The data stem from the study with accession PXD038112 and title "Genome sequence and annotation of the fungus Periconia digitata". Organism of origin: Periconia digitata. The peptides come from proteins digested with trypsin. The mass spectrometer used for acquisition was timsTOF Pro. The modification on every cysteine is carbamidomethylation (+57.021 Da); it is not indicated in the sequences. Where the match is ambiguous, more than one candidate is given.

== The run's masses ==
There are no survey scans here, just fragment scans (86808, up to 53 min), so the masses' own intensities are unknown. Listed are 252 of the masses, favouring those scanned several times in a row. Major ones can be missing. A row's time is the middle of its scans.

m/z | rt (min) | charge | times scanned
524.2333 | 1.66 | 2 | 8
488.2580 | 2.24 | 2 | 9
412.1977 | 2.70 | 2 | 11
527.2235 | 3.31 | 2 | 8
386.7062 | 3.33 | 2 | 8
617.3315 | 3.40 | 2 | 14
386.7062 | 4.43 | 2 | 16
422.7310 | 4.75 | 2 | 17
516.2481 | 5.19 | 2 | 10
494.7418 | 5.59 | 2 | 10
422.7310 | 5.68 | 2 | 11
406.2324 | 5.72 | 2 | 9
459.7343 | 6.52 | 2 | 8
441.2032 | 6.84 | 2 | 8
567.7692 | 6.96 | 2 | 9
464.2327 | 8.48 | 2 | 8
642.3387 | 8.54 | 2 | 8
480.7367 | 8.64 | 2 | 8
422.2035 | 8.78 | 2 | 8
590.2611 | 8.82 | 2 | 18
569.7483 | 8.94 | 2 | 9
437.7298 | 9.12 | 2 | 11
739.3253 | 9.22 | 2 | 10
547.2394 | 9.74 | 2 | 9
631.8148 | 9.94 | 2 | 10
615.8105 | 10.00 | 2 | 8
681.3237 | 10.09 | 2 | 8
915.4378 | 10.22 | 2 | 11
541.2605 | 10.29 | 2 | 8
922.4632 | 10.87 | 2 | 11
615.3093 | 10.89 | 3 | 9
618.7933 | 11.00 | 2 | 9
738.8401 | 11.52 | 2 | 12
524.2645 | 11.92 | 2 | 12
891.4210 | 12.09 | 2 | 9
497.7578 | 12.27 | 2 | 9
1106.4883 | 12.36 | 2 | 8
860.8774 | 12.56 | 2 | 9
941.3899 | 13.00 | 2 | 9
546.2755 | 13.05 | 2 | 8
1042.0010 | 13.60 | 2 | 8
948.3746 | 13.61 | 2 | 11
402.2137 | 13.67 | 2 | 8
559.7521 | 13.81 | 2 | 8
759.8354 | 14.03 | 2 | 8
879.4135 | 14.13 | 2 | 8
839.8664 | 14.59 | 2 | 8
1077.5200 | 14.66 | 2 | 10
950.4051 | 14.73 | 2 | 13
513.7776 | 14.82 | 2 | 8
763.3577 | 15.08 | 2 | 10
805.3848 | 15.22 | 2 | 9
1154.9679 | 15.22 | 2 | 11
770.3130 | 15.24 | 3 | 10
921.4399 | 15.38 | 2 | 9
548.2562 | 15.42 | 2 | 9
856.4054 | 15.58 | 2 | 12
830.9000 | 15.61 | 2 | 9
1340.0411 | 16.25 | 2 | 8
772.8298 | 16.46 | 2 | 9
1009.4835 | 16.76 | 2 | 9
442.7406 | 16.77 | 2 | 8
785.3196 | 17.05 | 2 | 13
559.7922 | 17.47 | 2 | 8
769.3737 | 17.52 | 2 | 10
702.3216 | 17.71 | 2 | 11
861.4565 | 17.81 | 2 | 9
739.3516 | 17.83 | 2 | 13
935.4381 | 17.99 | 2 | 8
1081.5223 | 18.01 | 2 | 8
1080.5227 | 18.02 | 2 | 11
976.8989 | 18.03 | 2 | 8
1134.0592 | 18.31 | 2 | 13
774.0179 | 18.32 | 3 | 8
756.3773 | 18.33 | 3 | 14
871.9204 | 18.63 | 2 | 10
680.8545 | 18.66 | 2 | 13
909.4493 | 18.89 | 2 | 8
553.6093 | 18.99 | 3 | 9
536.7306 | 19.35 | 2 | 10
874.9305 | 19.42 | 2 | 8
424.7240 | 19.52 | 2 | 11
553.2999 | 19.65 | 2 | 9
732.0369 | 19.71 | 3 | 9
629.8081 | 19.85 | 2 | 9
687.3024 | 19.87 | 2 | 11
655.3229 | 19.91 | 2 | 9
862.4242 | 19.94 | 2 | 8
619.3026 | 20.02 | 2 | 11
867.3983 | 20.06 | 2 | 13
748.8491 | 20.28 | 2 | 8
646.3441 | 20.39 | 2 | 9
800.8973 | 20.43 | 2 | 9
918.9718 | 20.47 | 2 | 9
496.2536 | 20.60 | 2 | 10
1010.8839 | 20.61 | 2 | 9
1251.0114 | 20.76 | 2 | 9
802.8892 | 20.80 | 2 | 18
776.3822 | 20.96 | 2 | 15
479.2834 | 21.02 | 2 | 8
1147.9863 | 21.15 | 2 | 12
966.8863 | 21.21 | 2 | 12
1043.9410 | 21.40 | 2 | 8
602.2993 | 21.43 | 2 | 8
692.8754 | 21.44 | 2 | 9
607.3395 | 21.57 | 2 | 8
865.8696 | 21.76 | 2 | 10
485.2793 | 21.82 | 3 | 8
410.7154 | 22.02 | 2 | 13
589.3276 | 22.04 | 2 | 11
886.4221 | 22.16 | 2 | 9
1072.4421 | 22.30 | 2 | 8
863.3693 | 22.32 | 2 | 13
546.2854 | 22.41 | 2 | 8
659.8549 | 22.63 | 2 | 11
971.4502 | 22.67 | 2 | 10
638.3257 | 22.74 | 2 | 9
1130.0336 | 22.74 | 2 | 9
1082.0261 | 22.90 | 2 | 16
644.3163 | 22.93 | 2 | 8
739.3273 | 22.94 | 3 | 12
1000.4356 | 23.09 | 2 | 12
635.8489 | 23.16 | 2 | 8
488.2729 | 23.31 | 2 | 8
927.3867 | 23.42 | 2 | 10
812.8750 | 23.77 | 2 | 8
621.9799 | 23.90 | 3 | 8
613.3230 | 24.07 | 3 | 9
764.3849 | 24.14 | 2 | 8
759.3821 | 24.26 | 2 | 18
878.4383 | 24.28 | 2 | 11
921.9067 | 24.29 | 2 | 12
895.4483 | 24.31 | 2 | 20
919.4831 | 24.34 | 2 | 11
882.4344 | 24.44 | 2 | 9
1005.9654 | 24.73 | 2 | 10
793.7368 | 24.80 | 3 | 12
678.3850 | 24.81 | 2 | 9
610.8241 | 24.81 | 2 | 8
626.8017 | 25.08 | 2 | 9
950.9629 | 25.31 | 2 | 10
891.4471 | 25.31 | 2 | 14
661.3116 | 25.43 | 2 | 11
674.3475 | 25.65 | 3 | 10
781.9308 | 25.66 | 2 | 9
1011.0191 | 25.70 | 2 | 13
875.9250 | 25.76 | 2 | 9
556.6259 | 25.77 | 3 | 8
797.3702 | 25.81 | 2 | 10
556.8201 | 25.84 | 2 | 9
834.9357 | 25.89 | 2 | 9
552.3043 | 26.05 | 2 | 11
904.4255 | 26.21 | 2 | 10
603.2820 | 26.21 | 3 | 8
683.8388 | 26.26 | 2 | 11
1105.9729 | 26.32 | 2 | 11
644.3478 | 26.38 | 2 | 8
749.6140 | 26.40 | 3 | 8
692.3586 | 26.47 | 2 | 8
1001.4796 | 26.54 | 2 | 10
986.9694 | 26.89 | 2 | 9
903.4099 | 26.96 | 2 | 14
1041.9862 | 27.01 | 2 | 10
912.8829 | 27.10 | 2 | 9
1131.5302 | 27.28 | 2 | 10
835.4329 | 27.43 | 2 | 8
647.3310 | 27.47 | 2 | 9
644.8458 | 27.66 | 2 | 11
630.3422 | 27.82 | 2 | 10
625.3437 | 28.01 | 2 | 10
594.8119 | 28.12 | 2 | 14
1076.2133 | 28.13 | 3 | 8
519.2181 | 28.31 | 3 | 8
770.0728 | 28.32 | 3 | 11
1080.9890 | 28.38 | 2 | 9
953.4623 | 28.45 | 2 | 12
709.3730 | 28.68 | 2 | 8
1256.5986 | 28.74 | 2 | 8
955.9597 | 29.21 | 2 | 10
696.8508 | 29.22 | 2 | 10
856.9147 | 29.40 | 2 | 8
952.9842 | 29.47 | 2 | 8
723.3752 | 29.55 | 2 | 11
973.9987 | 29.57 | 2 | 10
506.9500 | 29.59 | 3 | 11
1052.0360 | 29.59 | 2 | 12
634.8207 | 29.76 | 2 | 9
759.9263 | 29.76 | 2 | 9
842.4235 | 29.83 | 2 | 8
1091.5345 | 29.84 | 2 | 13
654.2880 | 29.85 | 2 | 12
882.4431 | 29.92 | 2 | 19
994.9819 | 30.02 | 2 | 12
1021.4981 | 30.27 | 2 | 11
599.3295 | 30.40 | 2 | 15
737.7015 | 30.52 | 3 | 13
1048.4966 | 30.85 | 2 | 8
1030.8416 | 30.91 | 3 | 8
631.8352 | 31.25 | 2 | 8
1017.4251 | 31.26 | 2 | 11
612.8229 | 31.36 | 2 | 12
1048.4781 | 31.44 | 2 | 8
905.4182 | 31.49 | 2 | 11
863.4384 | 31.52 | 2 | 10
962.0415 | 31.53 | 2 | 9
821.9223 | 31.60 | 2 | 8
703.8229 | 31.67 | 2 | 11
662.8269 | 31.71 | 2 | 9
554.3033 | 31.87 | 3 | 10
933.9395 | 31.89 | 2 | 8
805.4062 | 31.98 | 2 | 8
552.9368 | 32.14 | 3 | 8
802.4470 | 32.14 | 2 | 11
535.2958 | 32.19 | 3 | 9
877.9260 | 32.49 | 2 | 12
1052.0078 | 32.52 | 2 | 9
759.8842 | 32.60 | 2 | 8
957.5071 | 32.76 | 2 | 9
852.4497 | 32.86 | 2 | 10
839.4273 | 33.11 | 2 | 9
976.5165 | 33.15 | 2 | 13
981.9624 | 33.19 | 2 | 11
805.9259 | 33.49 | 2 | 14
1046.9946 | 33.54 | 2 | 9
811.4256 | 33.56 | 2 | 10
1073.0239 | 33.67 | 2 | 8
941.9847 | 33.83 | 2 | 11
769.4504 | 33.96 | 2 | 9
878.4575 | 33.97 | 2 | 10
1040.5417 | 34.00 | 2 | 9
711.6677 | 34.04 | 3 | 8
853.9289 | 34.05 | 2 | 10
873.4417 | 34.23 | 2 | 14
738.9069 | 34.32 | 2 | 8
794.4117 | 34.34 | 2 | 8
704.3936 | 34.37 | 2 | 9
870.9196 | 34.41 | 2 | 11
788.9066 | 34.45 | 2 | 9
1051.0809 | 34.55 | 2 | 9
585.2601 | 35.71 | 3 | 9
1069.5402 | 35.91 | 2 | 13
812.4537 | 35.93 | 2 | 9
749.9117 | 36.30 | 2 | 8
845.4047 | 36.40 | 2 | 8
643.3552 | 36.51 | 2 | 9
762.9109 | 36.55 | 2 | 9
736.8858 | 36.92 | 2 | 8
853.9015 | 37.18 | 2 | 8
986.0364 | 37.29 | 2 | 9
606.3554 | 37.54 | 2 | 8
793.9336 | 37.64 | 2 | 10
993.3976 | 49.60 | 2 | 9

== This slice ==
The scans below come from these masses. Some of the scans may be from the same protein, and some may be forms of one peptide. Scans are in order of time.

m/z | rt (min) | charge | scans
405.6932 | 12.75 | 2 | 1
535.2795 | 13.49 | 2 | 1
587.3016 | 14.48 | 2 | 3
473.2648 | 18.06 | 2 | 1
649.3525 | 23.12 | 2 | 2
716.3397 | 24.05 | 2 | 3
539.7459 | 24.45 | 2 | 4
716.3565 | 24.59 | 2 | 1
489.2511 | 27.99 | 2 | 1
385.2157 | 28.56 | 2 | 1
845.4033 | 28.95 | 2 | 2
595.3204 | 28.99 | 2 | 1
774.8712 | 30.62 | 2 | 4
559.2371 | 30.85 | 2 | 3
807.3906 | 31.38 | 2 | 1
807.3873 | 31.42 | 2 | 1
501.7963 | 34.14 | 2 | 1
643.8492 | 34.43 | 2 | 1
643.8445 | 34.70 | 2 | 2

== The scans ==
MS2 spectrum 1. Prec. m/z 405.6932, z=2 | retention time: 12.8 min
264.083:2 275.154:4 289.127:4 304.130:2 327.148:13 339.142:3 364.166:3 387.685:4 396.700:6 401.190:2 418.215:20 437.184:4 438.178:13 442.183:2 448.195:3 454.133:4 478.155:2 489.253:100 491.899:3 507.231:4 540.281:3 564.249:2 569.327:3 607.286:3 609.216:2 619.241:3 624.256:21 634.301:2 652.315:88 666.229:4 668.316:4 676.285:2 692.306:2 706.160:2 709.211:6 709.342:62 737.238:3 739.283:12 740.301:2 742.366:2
Top candidate: TGYAGWR - fairly high
From: NADH:ubiquinone oxidoreductase intermediate-associated protein 30 domain-containing protein (PDIGIT_LOCUS8911, A0A9W4XPB3)
Ions assigned:
* 489.253 = y4
* 652.315 = y5
* 709.342 = y6
* 418.215 = y3
* 396.700 = precursor-H2O^2
* 304.130 = b3-H2O
* 692.306 = y6-NH3
* 401.190 = y3-NH3

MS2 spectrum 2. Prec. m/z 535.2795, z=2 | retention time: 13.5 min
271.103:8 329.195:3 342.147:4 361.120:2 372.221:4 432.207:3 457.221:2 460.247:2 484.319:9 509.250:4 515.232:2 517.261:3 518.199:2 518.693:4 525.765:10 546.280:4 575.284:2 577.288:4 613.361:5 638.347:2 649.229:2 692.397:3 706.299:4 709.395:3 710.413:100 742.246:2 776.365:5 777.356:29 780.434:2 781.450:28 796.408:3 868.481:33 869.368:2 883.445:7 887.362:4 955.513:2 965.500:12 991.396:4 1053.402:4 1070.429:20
Top candidate: NSSAPEPVLR - high
From: Uncharacterized protein (PDIGIT_LOCUS7777, A0A9W4UEG7)
Ions assigned:
* 710.413 = y6
* 868.481 = y8
* 781.450 = y7
* 484.319 = y4
* 271.103 = b3-H2O
* 613.361 = y5
* 692.397 = y6-H2O
* 955.513 = y9

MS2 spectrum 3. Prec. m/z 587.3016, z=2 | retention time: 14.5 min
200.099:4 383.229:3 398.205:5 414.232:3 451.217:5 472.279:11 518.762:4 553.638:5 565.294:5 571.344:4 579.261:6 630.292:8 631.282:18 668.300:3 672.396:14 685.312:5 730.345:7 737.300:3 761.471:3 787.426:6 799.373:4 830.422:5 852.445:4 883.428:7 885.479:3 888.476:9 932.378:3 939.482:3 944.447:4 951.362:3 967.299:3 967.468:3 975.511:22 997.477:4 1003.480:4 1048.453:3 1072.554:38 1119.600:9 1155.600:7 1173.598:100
Top candidate: TPSTDTVPTVR - high
From: Uncharacterized protein (PDIGIT_LOCUS7777, A0A9W4UEG7)
Ions assigned:
* 1173.598 = precursor
* 1072.554 = y10
* 975.511 = y9
* 672.396 = y6
* 472.279 = y4
* 888.476 = y8
* 787.426 = y7
* 571.344 = y5
* 799.373 = b8

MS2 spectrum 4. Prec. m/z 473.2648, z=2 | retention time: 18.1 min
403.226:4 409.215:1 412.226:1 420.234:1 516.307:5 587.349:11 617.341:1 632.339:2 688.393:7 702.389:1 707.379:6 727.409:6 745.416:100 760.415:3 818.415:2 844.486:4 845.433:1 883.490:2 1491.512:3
Top candidate: TVGTALIDR - high
From: NADH:ubiquinone oxidoreductase intermediate-associated protein 30 domain-containing protein (PDIGIT_LOCUS8911, A0A9W4XPB3)
Ions assigned:
* 745.416 = y7
* 587.349 = y5
* 688.393 = y6
* 727.409 = y7-H2O
* 516.307 = y4
* 844.486 = y8
* 403.226 = y3

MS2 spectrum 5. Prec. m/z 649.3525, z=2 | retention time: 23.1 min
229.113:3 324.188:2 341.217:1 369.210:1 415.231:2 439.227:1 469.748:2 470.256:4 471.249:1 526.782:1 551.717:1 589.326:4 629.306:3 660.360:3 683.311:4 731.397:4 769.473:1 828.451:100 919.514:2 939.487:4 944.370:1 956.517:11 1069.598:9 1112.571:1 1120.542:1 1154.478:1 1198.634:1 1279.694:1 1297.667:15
Top candidate: EVLQPAAEVVSR - high
From: Uncharacterized protein (PDIGIT_LOCUS7777, A0A9W4UEG7)
Ions assigned:
* 828.451 = y8
* 956.517 = y9
* 1069.598 = y10
* 470.256 = b4
* 589.326 = y5
* 731.397 = y7
* 939.487 = y9-NH3
* 660.360 = y6
* 229.113 = b2
* 469.748 = y9-H2O^2
* 324.188 = b3-H2O
* 341.217 = int. VLQ
* 526.782 = y10-NH3^2

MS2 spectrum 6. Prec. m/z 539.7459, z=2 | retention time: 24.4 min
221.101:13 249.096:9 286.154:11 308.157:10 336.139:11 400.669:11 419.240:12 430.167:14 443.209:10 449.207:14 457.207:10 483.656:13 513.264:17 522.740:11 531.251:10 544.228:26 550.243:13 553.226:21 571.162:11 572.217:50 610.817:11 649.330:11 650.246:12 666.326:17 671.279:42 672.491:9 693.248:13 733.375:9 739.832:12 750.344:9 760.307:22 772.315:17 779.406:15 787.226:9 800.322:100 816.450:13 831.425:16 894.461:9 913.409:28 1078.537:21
Top candidate: unknown

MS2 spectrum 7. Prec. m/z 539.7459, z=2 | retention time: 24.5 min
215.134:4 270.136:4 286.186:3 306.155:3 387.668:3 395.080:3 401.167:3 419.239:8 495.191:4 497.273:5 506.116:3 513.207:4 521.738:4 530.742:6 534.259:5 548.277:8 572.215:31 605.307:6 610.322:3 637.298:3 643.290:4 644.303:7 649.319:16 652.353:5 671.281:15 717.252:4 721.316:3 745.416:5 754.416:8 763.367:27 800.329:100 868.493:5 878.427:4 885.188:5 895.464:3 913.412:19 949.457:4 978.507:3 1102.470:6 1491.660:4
Top candidate: EWNTELMR - fairly high
From: Uncharacterized protein (PDIGIT_LOCUS7777, A0A9W4UEG7)
Ions assigned:
* 763.367 = y6
* 649.319 = y5
* 419.239 = y3
* 548.277 = y4
* 530.742 = precursor-H2O^2
* 513.207 = b4-H2O
* 306.155 = y2

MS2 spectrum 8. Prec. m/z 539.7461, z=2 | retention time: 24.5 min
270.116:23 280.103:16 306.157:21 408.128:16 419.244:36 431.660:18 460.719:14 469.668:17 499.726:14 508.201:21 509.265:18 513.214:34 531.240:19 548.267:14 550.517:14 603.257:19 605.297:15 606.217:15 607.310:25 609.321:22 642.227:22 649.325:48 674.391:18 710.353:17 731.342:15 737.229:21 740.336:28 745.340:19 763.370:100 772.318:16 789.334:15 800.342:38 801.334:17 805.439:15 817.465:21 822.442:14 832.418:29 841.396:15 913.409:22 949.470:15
The same precursor as scan 7 and at about the same time. Recurring here: scan 7's y2, y3, y5 and y6.
Top candidate: EWNTELMR - fairly high
From: Uncharacterized protein (PDIGIT_LOCUS7777, A0A9W4UEG7)
Ions assigned:
* 763.370 = y6
* 649.325 = y5
* 419.244 = y3
* 513.214 = b4-H2O
* 306.157 = y2
* 531.240 = precursor-NH3^2
* 949.470 = y7

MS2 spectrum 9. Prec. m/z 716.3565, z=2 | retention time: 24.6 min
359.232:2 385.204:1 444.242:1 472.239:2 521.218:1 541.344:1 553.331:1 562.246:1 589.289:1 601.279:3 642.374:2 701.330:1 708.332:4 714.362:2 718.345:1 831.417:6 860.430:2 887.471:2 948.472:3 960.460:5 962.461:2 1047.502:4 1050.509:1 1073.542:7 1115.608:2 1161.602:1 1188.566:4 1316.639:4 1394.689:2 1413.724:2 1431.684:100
Top candidate: DKDLEIEDDLAR - fairly high
From: Ras-GAP domain-containing protein (PDIGIT_LOCUS7701, A0A9W4XK75)
Ions assigned:
* 1431.684 = precursor
* 1073.542 = y9
* 831.417 = y7
* 960.460 = y8
* 1188.566 = y10
* 601.279 = b5
* 472.239 = b4
* 714.362 = b6
* 589.289 = y5
* 444.242 = a4

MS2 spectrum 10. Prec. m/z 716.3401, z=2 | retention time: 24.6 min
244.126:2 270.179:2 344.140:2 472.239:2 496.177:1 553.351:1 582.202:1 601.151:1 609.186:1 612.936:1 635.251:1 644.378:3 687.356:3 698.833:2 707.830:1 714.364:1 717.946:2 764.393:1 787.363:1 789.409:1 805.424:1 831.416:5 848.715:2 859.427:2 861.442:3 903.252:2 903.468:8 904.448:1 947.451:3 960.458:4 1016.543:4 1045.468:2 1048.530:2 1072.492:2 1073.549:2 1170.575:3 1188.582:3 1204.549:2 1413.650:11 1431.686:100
Same precursor as scan 9 and at about the same time. Shared peaks include that scan's b4, b6, y7, y8, y9 and y10.
Top candidate: DKDLEIEDDLAR - fairly high
From: Ras-GAP domain-containing protein (PDIGIT_LOCUS7701, A0A9W4XK75)
Ions assigned:
* 1431.686 = precursor
* 831.416 = y7
* 960.458 = y8
* 1188.582 = y10
* 1073.549 = y9
* 244.126 = b2
* 472.239 = b4
* 707.830 = precursor-NH3^2
* 714.364 = b6

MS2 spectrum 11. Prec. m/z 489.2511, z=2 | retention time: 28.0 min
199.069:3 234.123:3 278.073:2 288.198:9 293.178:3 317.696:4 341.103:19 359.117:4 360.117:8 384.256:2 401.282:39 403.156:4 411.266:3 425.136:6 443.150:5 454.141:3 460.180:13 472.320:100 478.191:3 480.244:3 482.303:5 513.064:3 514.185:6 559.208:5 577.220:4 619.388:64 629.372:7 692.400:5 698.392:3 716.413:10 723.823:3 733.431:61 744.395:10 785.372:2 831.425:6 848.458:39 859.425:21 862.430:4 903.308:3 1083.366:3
Top candidate: EDNFALLR - high
From: Ras-GAP domain-containing protein (PDIGIT_LOCUS7701, A0A9W4XK75)
Ions assigned:
* 472.320 = y4
* 619.388 = y5
* 733.431 = y6
* 848.458 = y7
* 401.282 = y3
* 341.103 = b3-H2O
* 288.198 = y2
* 831.425 = y7-NH3
* 559.208 = b5-H2O
* 577.220 = b5
* 359.117 = b3
* 480.244 = precursor-H2O^2
* 384.256 = y3-NH3
* 785.372 = b7-H2O

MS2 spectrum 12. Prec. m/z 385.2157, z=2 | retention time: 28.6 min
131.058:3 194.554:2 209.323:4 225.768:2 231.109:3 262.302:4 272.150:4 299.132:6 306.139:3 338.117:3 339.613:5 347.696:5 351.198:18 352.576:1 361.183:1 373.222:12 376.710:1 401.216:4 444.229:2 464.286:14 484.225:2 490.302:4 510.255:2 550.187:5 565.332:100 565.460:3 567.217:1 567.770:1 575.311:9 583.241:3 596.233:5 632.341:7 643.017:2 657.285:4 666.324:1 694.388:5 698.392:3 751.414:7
Top candidate: GFTIFGK - very low
From: NADH:ubiquinone oxidoreductase intermediate-associated protein 30 domain-containing protein (PDIGIT_LOCUS8911, A0A9W4XPB3), if the peptide is right
Ions assigned:
* 565.332 = y5
* 351.198 = y3
* 464.286 = y4
* 347.696 = y6-H2O^2
* 694.388 = y6-H2O
* 401.216 = b4-H2O
* 306.139 = b3
* 376.710 = precursor-NH3^2

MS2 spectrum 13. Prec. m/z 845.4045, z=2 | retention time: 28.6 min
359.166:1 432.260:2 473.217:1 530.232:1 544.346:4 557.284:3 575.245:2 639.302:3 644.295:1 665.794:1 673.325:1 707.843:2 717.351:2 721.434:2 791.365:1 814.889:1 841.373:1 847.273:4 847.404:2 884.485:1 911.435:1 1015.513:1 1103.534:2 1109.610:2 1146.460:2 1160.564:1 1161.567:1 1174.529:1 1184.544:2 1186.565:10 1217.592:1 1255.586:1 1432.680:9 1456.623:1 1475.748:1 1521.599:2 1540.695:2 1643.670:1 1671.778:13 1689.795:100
Top candidate: WATNGGSDDEILANVK - fairly high
From: NADH:ubiquinone oxidoreductase intermediate-associated protein 30 domain-containing protein (PDIGIT_LOCUS8911, A0A9W4XPB3)
Ions assigned:
* 1689.795 = precursor
* 1432.680 = y14
* 544.346 = y5
* 1103.534 = y10
* 1146.460 = b11
* 707.843 = y14-H2O^2
* 1217.592 = y12
* 1161.567 = y11 isotope
* 359.166 = b3
* 473.217 = b4
* 530.232 = b5
* 1160.564 = y11

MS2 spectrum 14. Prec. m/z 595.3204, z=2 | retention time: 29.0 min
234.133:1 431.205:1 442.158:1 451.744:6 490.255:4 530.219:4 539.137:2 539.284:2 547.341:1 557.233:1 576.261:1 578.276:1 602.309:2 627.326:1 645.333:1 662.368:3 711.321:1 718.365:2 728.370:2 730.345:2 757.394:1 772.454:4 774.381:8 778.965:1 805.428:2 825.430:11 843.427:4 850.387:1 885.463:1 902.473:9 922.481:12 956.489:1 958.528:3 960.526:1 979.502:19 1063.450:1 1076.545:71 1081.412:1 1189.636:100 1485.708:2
Top candidate: IPGPYDLSISK - high
From: NADH:ubiquinone oxidoreductase intermediate-associated protein 30 domain-containing protein (PDIGIT_LOCUS8911, A0A9W4XPB3)
Ions assigned:
* 1189.636 = precursor
* 1076.545 = y10
* 979.502 = y9
* 922.481 = y8
* 825.430 = y7
* 490.255 = y9^2
* 530.219 = int. PGPYD
* 662.368 = y6
* 547.341 = y5
* 576.261 = int. PYDLS

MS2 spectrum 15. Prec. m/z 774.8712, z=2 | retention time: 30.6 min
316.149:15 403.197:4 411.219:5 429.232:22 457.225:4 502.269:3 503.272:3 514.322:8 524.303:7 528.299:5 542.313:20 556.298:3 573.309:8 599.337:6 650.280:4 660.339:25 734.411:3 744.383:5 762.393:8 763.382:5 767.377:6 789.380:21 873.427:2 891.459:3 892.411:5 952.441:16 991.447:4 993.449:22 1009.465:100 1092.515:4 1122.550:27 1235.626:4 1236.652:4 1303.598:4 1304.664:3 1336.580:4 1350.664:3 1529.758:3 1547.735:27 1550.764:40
Top candidate: DLVTIDEIMDQEK - medium
From: GPN-loop GTPase 2 (PDIGIT_LOCUS101, A0A9W4U2C6), if the peptide is right
Ions assigned:
* 429.232 = b4
* 542.313 = b5
* 514.322 = a5
* 524.303 = b5-H2O
* 892.411 = y7
* 411.219 = b4-H2O
* 650.280 = y5
* 1303.598 = y11-NH3

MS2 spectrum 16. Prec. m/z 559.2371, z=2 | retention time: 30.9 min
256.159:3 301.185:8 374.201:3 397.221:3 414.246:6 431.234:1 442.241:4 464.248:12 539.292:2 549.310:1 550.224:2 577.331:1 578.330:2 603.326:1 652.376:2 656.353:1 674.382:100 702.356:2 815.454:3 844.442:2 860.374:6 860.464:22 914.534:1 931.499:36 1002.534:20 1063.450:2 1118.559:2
Top candidate: no reliable match

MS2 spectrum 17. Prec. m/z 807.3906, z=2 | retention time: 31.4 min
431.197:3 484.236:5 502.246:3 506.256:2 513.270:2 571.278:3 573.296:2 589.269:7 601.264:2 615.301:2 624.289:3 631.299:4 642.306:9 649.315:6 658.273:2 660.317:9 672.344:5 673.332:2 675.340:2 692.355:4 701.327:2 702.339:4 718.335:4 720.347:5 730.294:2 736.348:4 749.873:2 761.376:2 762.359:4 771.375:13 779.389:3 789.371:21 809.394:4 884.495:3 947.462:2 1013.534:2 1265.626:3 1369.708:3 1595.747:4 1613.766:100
Top candidate: DEVEQELVHLGSMK - fairly high
From: Ras-GAP domain-containing protein (PDIGIT_LOCUS7701, A0A9W4XK75)
Ions assigned:
* 1613.766 = precursor
* 660.317 = b12-NH3^2
* 672.344 = y6
* 1369.708 = y12
* 884.495 = y8
* 1013.534 = y9
* 730.294 = b6
* 749.873 = y13^2

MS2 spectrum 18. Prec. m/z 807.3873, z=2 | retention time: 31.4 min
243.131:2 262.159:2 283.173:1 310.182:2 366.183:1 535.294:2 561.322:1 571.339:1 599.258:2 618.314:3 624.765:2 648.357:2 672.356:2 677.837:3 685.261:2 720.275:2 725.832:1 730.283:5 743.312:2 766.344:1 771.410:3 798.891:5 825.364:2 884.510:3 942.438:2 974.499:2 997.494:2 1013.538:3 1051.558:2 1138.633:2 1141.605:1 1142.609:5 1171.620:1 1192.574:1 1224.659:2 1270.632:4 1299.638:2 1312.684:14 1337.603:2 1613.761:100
The same precursor as scan 17 and at about the same time. Shared peaks include that scan's b6, y6, y8 and y9.
Top candidate: DEVEQELVHLGSMK - high
From: Ras-GAP domain-containing protein (PDIGIT_LOCUS7701, A0A9W4XK75)
Ions assigned:
* 798.891 = precursor-NH3^2
* 730.283 = b6
* 1270.632 = y11
* 771.410 = y7
* 884.510 = y8
* 1013.538 = y9
* 942.438 = b8
* 672.356 = y6
* 535.294 = y5
* 825.364 = b7-H2O
* 1141.605 = y10
* 725.832 = b13-NH3^2
* 1192.574 = b10

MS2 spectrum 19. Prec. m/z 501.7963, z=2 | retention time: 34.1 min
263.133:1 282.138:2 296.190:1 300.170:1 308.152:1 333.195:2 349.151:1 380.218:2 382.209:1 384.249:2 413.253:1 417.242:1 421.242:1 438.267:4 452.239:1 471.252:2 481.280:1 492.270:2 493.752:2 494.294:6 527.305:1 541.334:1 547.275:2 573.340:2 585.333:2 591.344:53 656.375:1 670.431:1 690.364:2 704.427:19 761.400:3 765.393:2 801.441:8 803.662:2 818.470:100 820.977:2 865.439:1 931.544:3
Top candidate: AINLPLFSK - high
From: Ras-GAP domain-containing protein (PDIGIT_LOCUS7701, A0A9W4XK75)
Ions assigned:
* 818.470 = y7
* 591.344 = y5
* 704.427 = y6
* 801.441 = y7-NH3
* 494.294 = y4
* 438.267 = int. INLP
* 931.544 = y8
* 282.138 = b3-NH3
* 573.340 = y5-H2O

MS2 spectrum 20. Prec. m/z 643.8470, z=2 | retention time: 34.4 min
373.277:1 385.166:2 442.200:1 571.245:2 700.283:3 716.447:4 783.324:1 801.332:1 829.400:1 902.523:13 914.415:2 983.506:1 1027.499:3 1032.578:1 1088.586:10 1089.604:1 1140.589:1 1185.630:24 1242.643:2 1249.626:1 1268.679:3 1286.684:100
Top candidate: TPGEWETLLIK - high
From: NADH:ubiquinone oxidoreductase intermediate-associated protein 30 domain-containing protein (PDIGIT_LOCUS8911, A0A9W4XPB3)
Ions assigned:
* 1286.684 = precursor
* 1185.630 = y10
* 902.523 = y7
* 1088.586 = y9
* 716.447 = y6
* 1027.499 = b9
* 700.283 = b6
* 385.166 = b4
* 914.415 = b8
* 571.245 = b5
* 1140.589 = b10
* 783.324 = b7-H2O
* 801.332 = b7
* 373.277 = y3

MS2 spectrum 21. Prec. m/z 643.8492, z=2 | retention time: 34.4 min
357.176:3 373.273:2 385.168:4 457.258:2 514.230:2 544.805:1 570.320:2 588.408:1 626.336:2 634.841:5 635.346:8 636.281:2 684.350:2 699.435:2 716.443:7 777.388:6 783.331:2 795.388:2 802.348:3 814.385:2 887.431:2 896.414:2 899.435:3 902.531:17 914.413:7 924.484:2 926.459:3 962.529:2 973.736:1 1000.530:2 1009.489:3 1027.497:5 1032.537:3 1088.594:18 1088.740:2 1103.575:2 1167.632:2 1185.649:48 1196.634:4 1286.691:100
The same precursor as scan 20 and at about the same time. Shared peaks include scan 20's b4, b8, b9, y3, y6, y7, y9 and y10.
Top candidate: TPGEWETLLIK - high
From: NADH:ubiquinone oxidoreductase intermediate-associated protein 30 domain-containing protein (PDIGIT_LOCUS8911, A0A9W4XPB3)
Ions assigned:
* 1286.691 = precursor
* 1185.649 = y10
* 1088.594 = y9
* 902.531 = y7
* 635.346 = precursor-NH3^2
* 716.443 = y6
* 914.413 = b8
* 1027.497 = b9
* 634.841 = precursor-H2O^2
* 385.168 = b4
* 357.176 = a4
* 1009.489 = b9-H2O
* 1167.632 = y10-H2O
* 783.331 = b7-H2O
* 896.414 = b8-H2O
* 699.435 = y6-NH3
* 373.273 = y3
* 544.805 = y9^2

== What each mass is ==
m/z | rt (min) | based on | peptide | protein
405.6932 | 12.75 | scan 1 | TGYAGWR | NADH:ubiquinone oxidoreductase intermediate-associated protein 30 domain-containing protein (A0A9W4XPB3)
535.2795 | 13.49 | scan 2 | NSSAPEPVLR | Uncharacterized protein (A0A9W4UEG7)
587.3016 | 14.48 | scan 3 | TPSTDTVPTVR | Uncharacterized protein (A0A9W4UEG7)
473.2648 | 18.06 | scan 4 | TVGTALIDR | NADH:ubiquinone oxidoreductase intermediate-associated protein 30 domain-containing protein (A0A9W4XPB3)
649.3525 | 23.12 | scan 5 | EVLQPAAEVVSR | Uncharacterized protein (A0A9W4UEG7)
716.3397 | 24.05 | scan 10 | DKDLEIEDDLAR | Ras-GAP domain-containing protein (A0A9W4XK75)
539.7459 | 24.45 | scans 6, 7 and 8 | EWNTELMR | Uncharacterized protein (A0A9W4UEG7)
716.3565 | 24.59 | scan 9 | DKDLEIEDDLAR | Ras-GAP domain-containing protein (A0A9W4XK75)
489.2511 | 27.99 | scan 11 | EDNFALLR | Ras-GAP domain-containing protein (A0A9W4XK75)
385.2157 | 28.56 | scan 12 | GFTIFGK (only a guess) | NADH:ubiquinone oxidoreductase intermediate-associated protein 30 domain-containing protein (A0A9W4XPB3), if the peptide is right
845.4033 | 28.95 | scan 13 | WATNGGSDDEILANVK | NADH:ubiquinone oxidoreductase intermediate-associated protein 30 domain-containing protein (A0A9W4XPB3)
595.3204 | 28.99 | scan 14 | IPGPYDLSISK | NADH:ubiquinone oxidoreductase intermediate-associated protein 30 domain-containing protein (A0A9W4XPB3)
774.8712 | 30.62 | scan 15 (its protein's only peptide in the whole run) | DLVTIDEIMDQEK (uncertain) | GPN-loop GTPase 2 (A0A9W4U2C6), if the peptide is right (rests on one peptide)
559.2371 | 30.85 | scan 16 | unassigned | -
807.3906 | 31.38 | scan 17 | DEVEQELVHLGSMK | Ras-GAP domain-containing protein (A0A9W4XK75)
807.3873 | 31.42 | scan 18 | DEVEQELVHLGSMK | Ras-GAP domain-containing protein (A0A9W4XK75)
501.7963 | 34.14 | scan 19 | AINLPLFSK | Ras-GAP domain-containing protein (A0A9W4XK75)
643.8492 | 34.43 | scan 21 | TPGEWETLLIK | NADH:ubiquinone oxidoreductase intermediate-associated protein 30 domain-containing protein (A0A9W4XPB3)
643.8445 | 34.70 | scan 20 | TPGEWETLLIK | NADH:ubiquinone oxidoreductase intermediate-associated protein 30 domain-containing protein (A0A9W4XPB3)

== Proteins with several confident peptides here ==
- Scans 1, 4, 13, 14, 20 and 21: 5 peptides of NADH:ubiquinone oxidoreductase intermediate-associated protein 30 domain-containing protein (PDIGIT_LOCUS8911, A0A9W4XPB3). These scans cover residues 141-147, 203-213, 239-258 and 260-275 of its 287 residues. Scan 12 may belong here too.
- Scans 2, 3, 5, 7 and 8: 4 peptides of Uncharacterized protein (PDIGIT_LOCUS7777, A0A9W4UEG7). These scans cover residues 244-251, 458-469, 485-494 and 643-653 of its 1163 residues.
- Scans 9, 10, 11, 17, 18 and 19: 4 peptides of Ras-GAP domain-containing protein (PDIGIT_LOCUS7701, A0A9W4XK75). These scans cover residues 57-68, 508-516 and 603-624 of its 780 residues.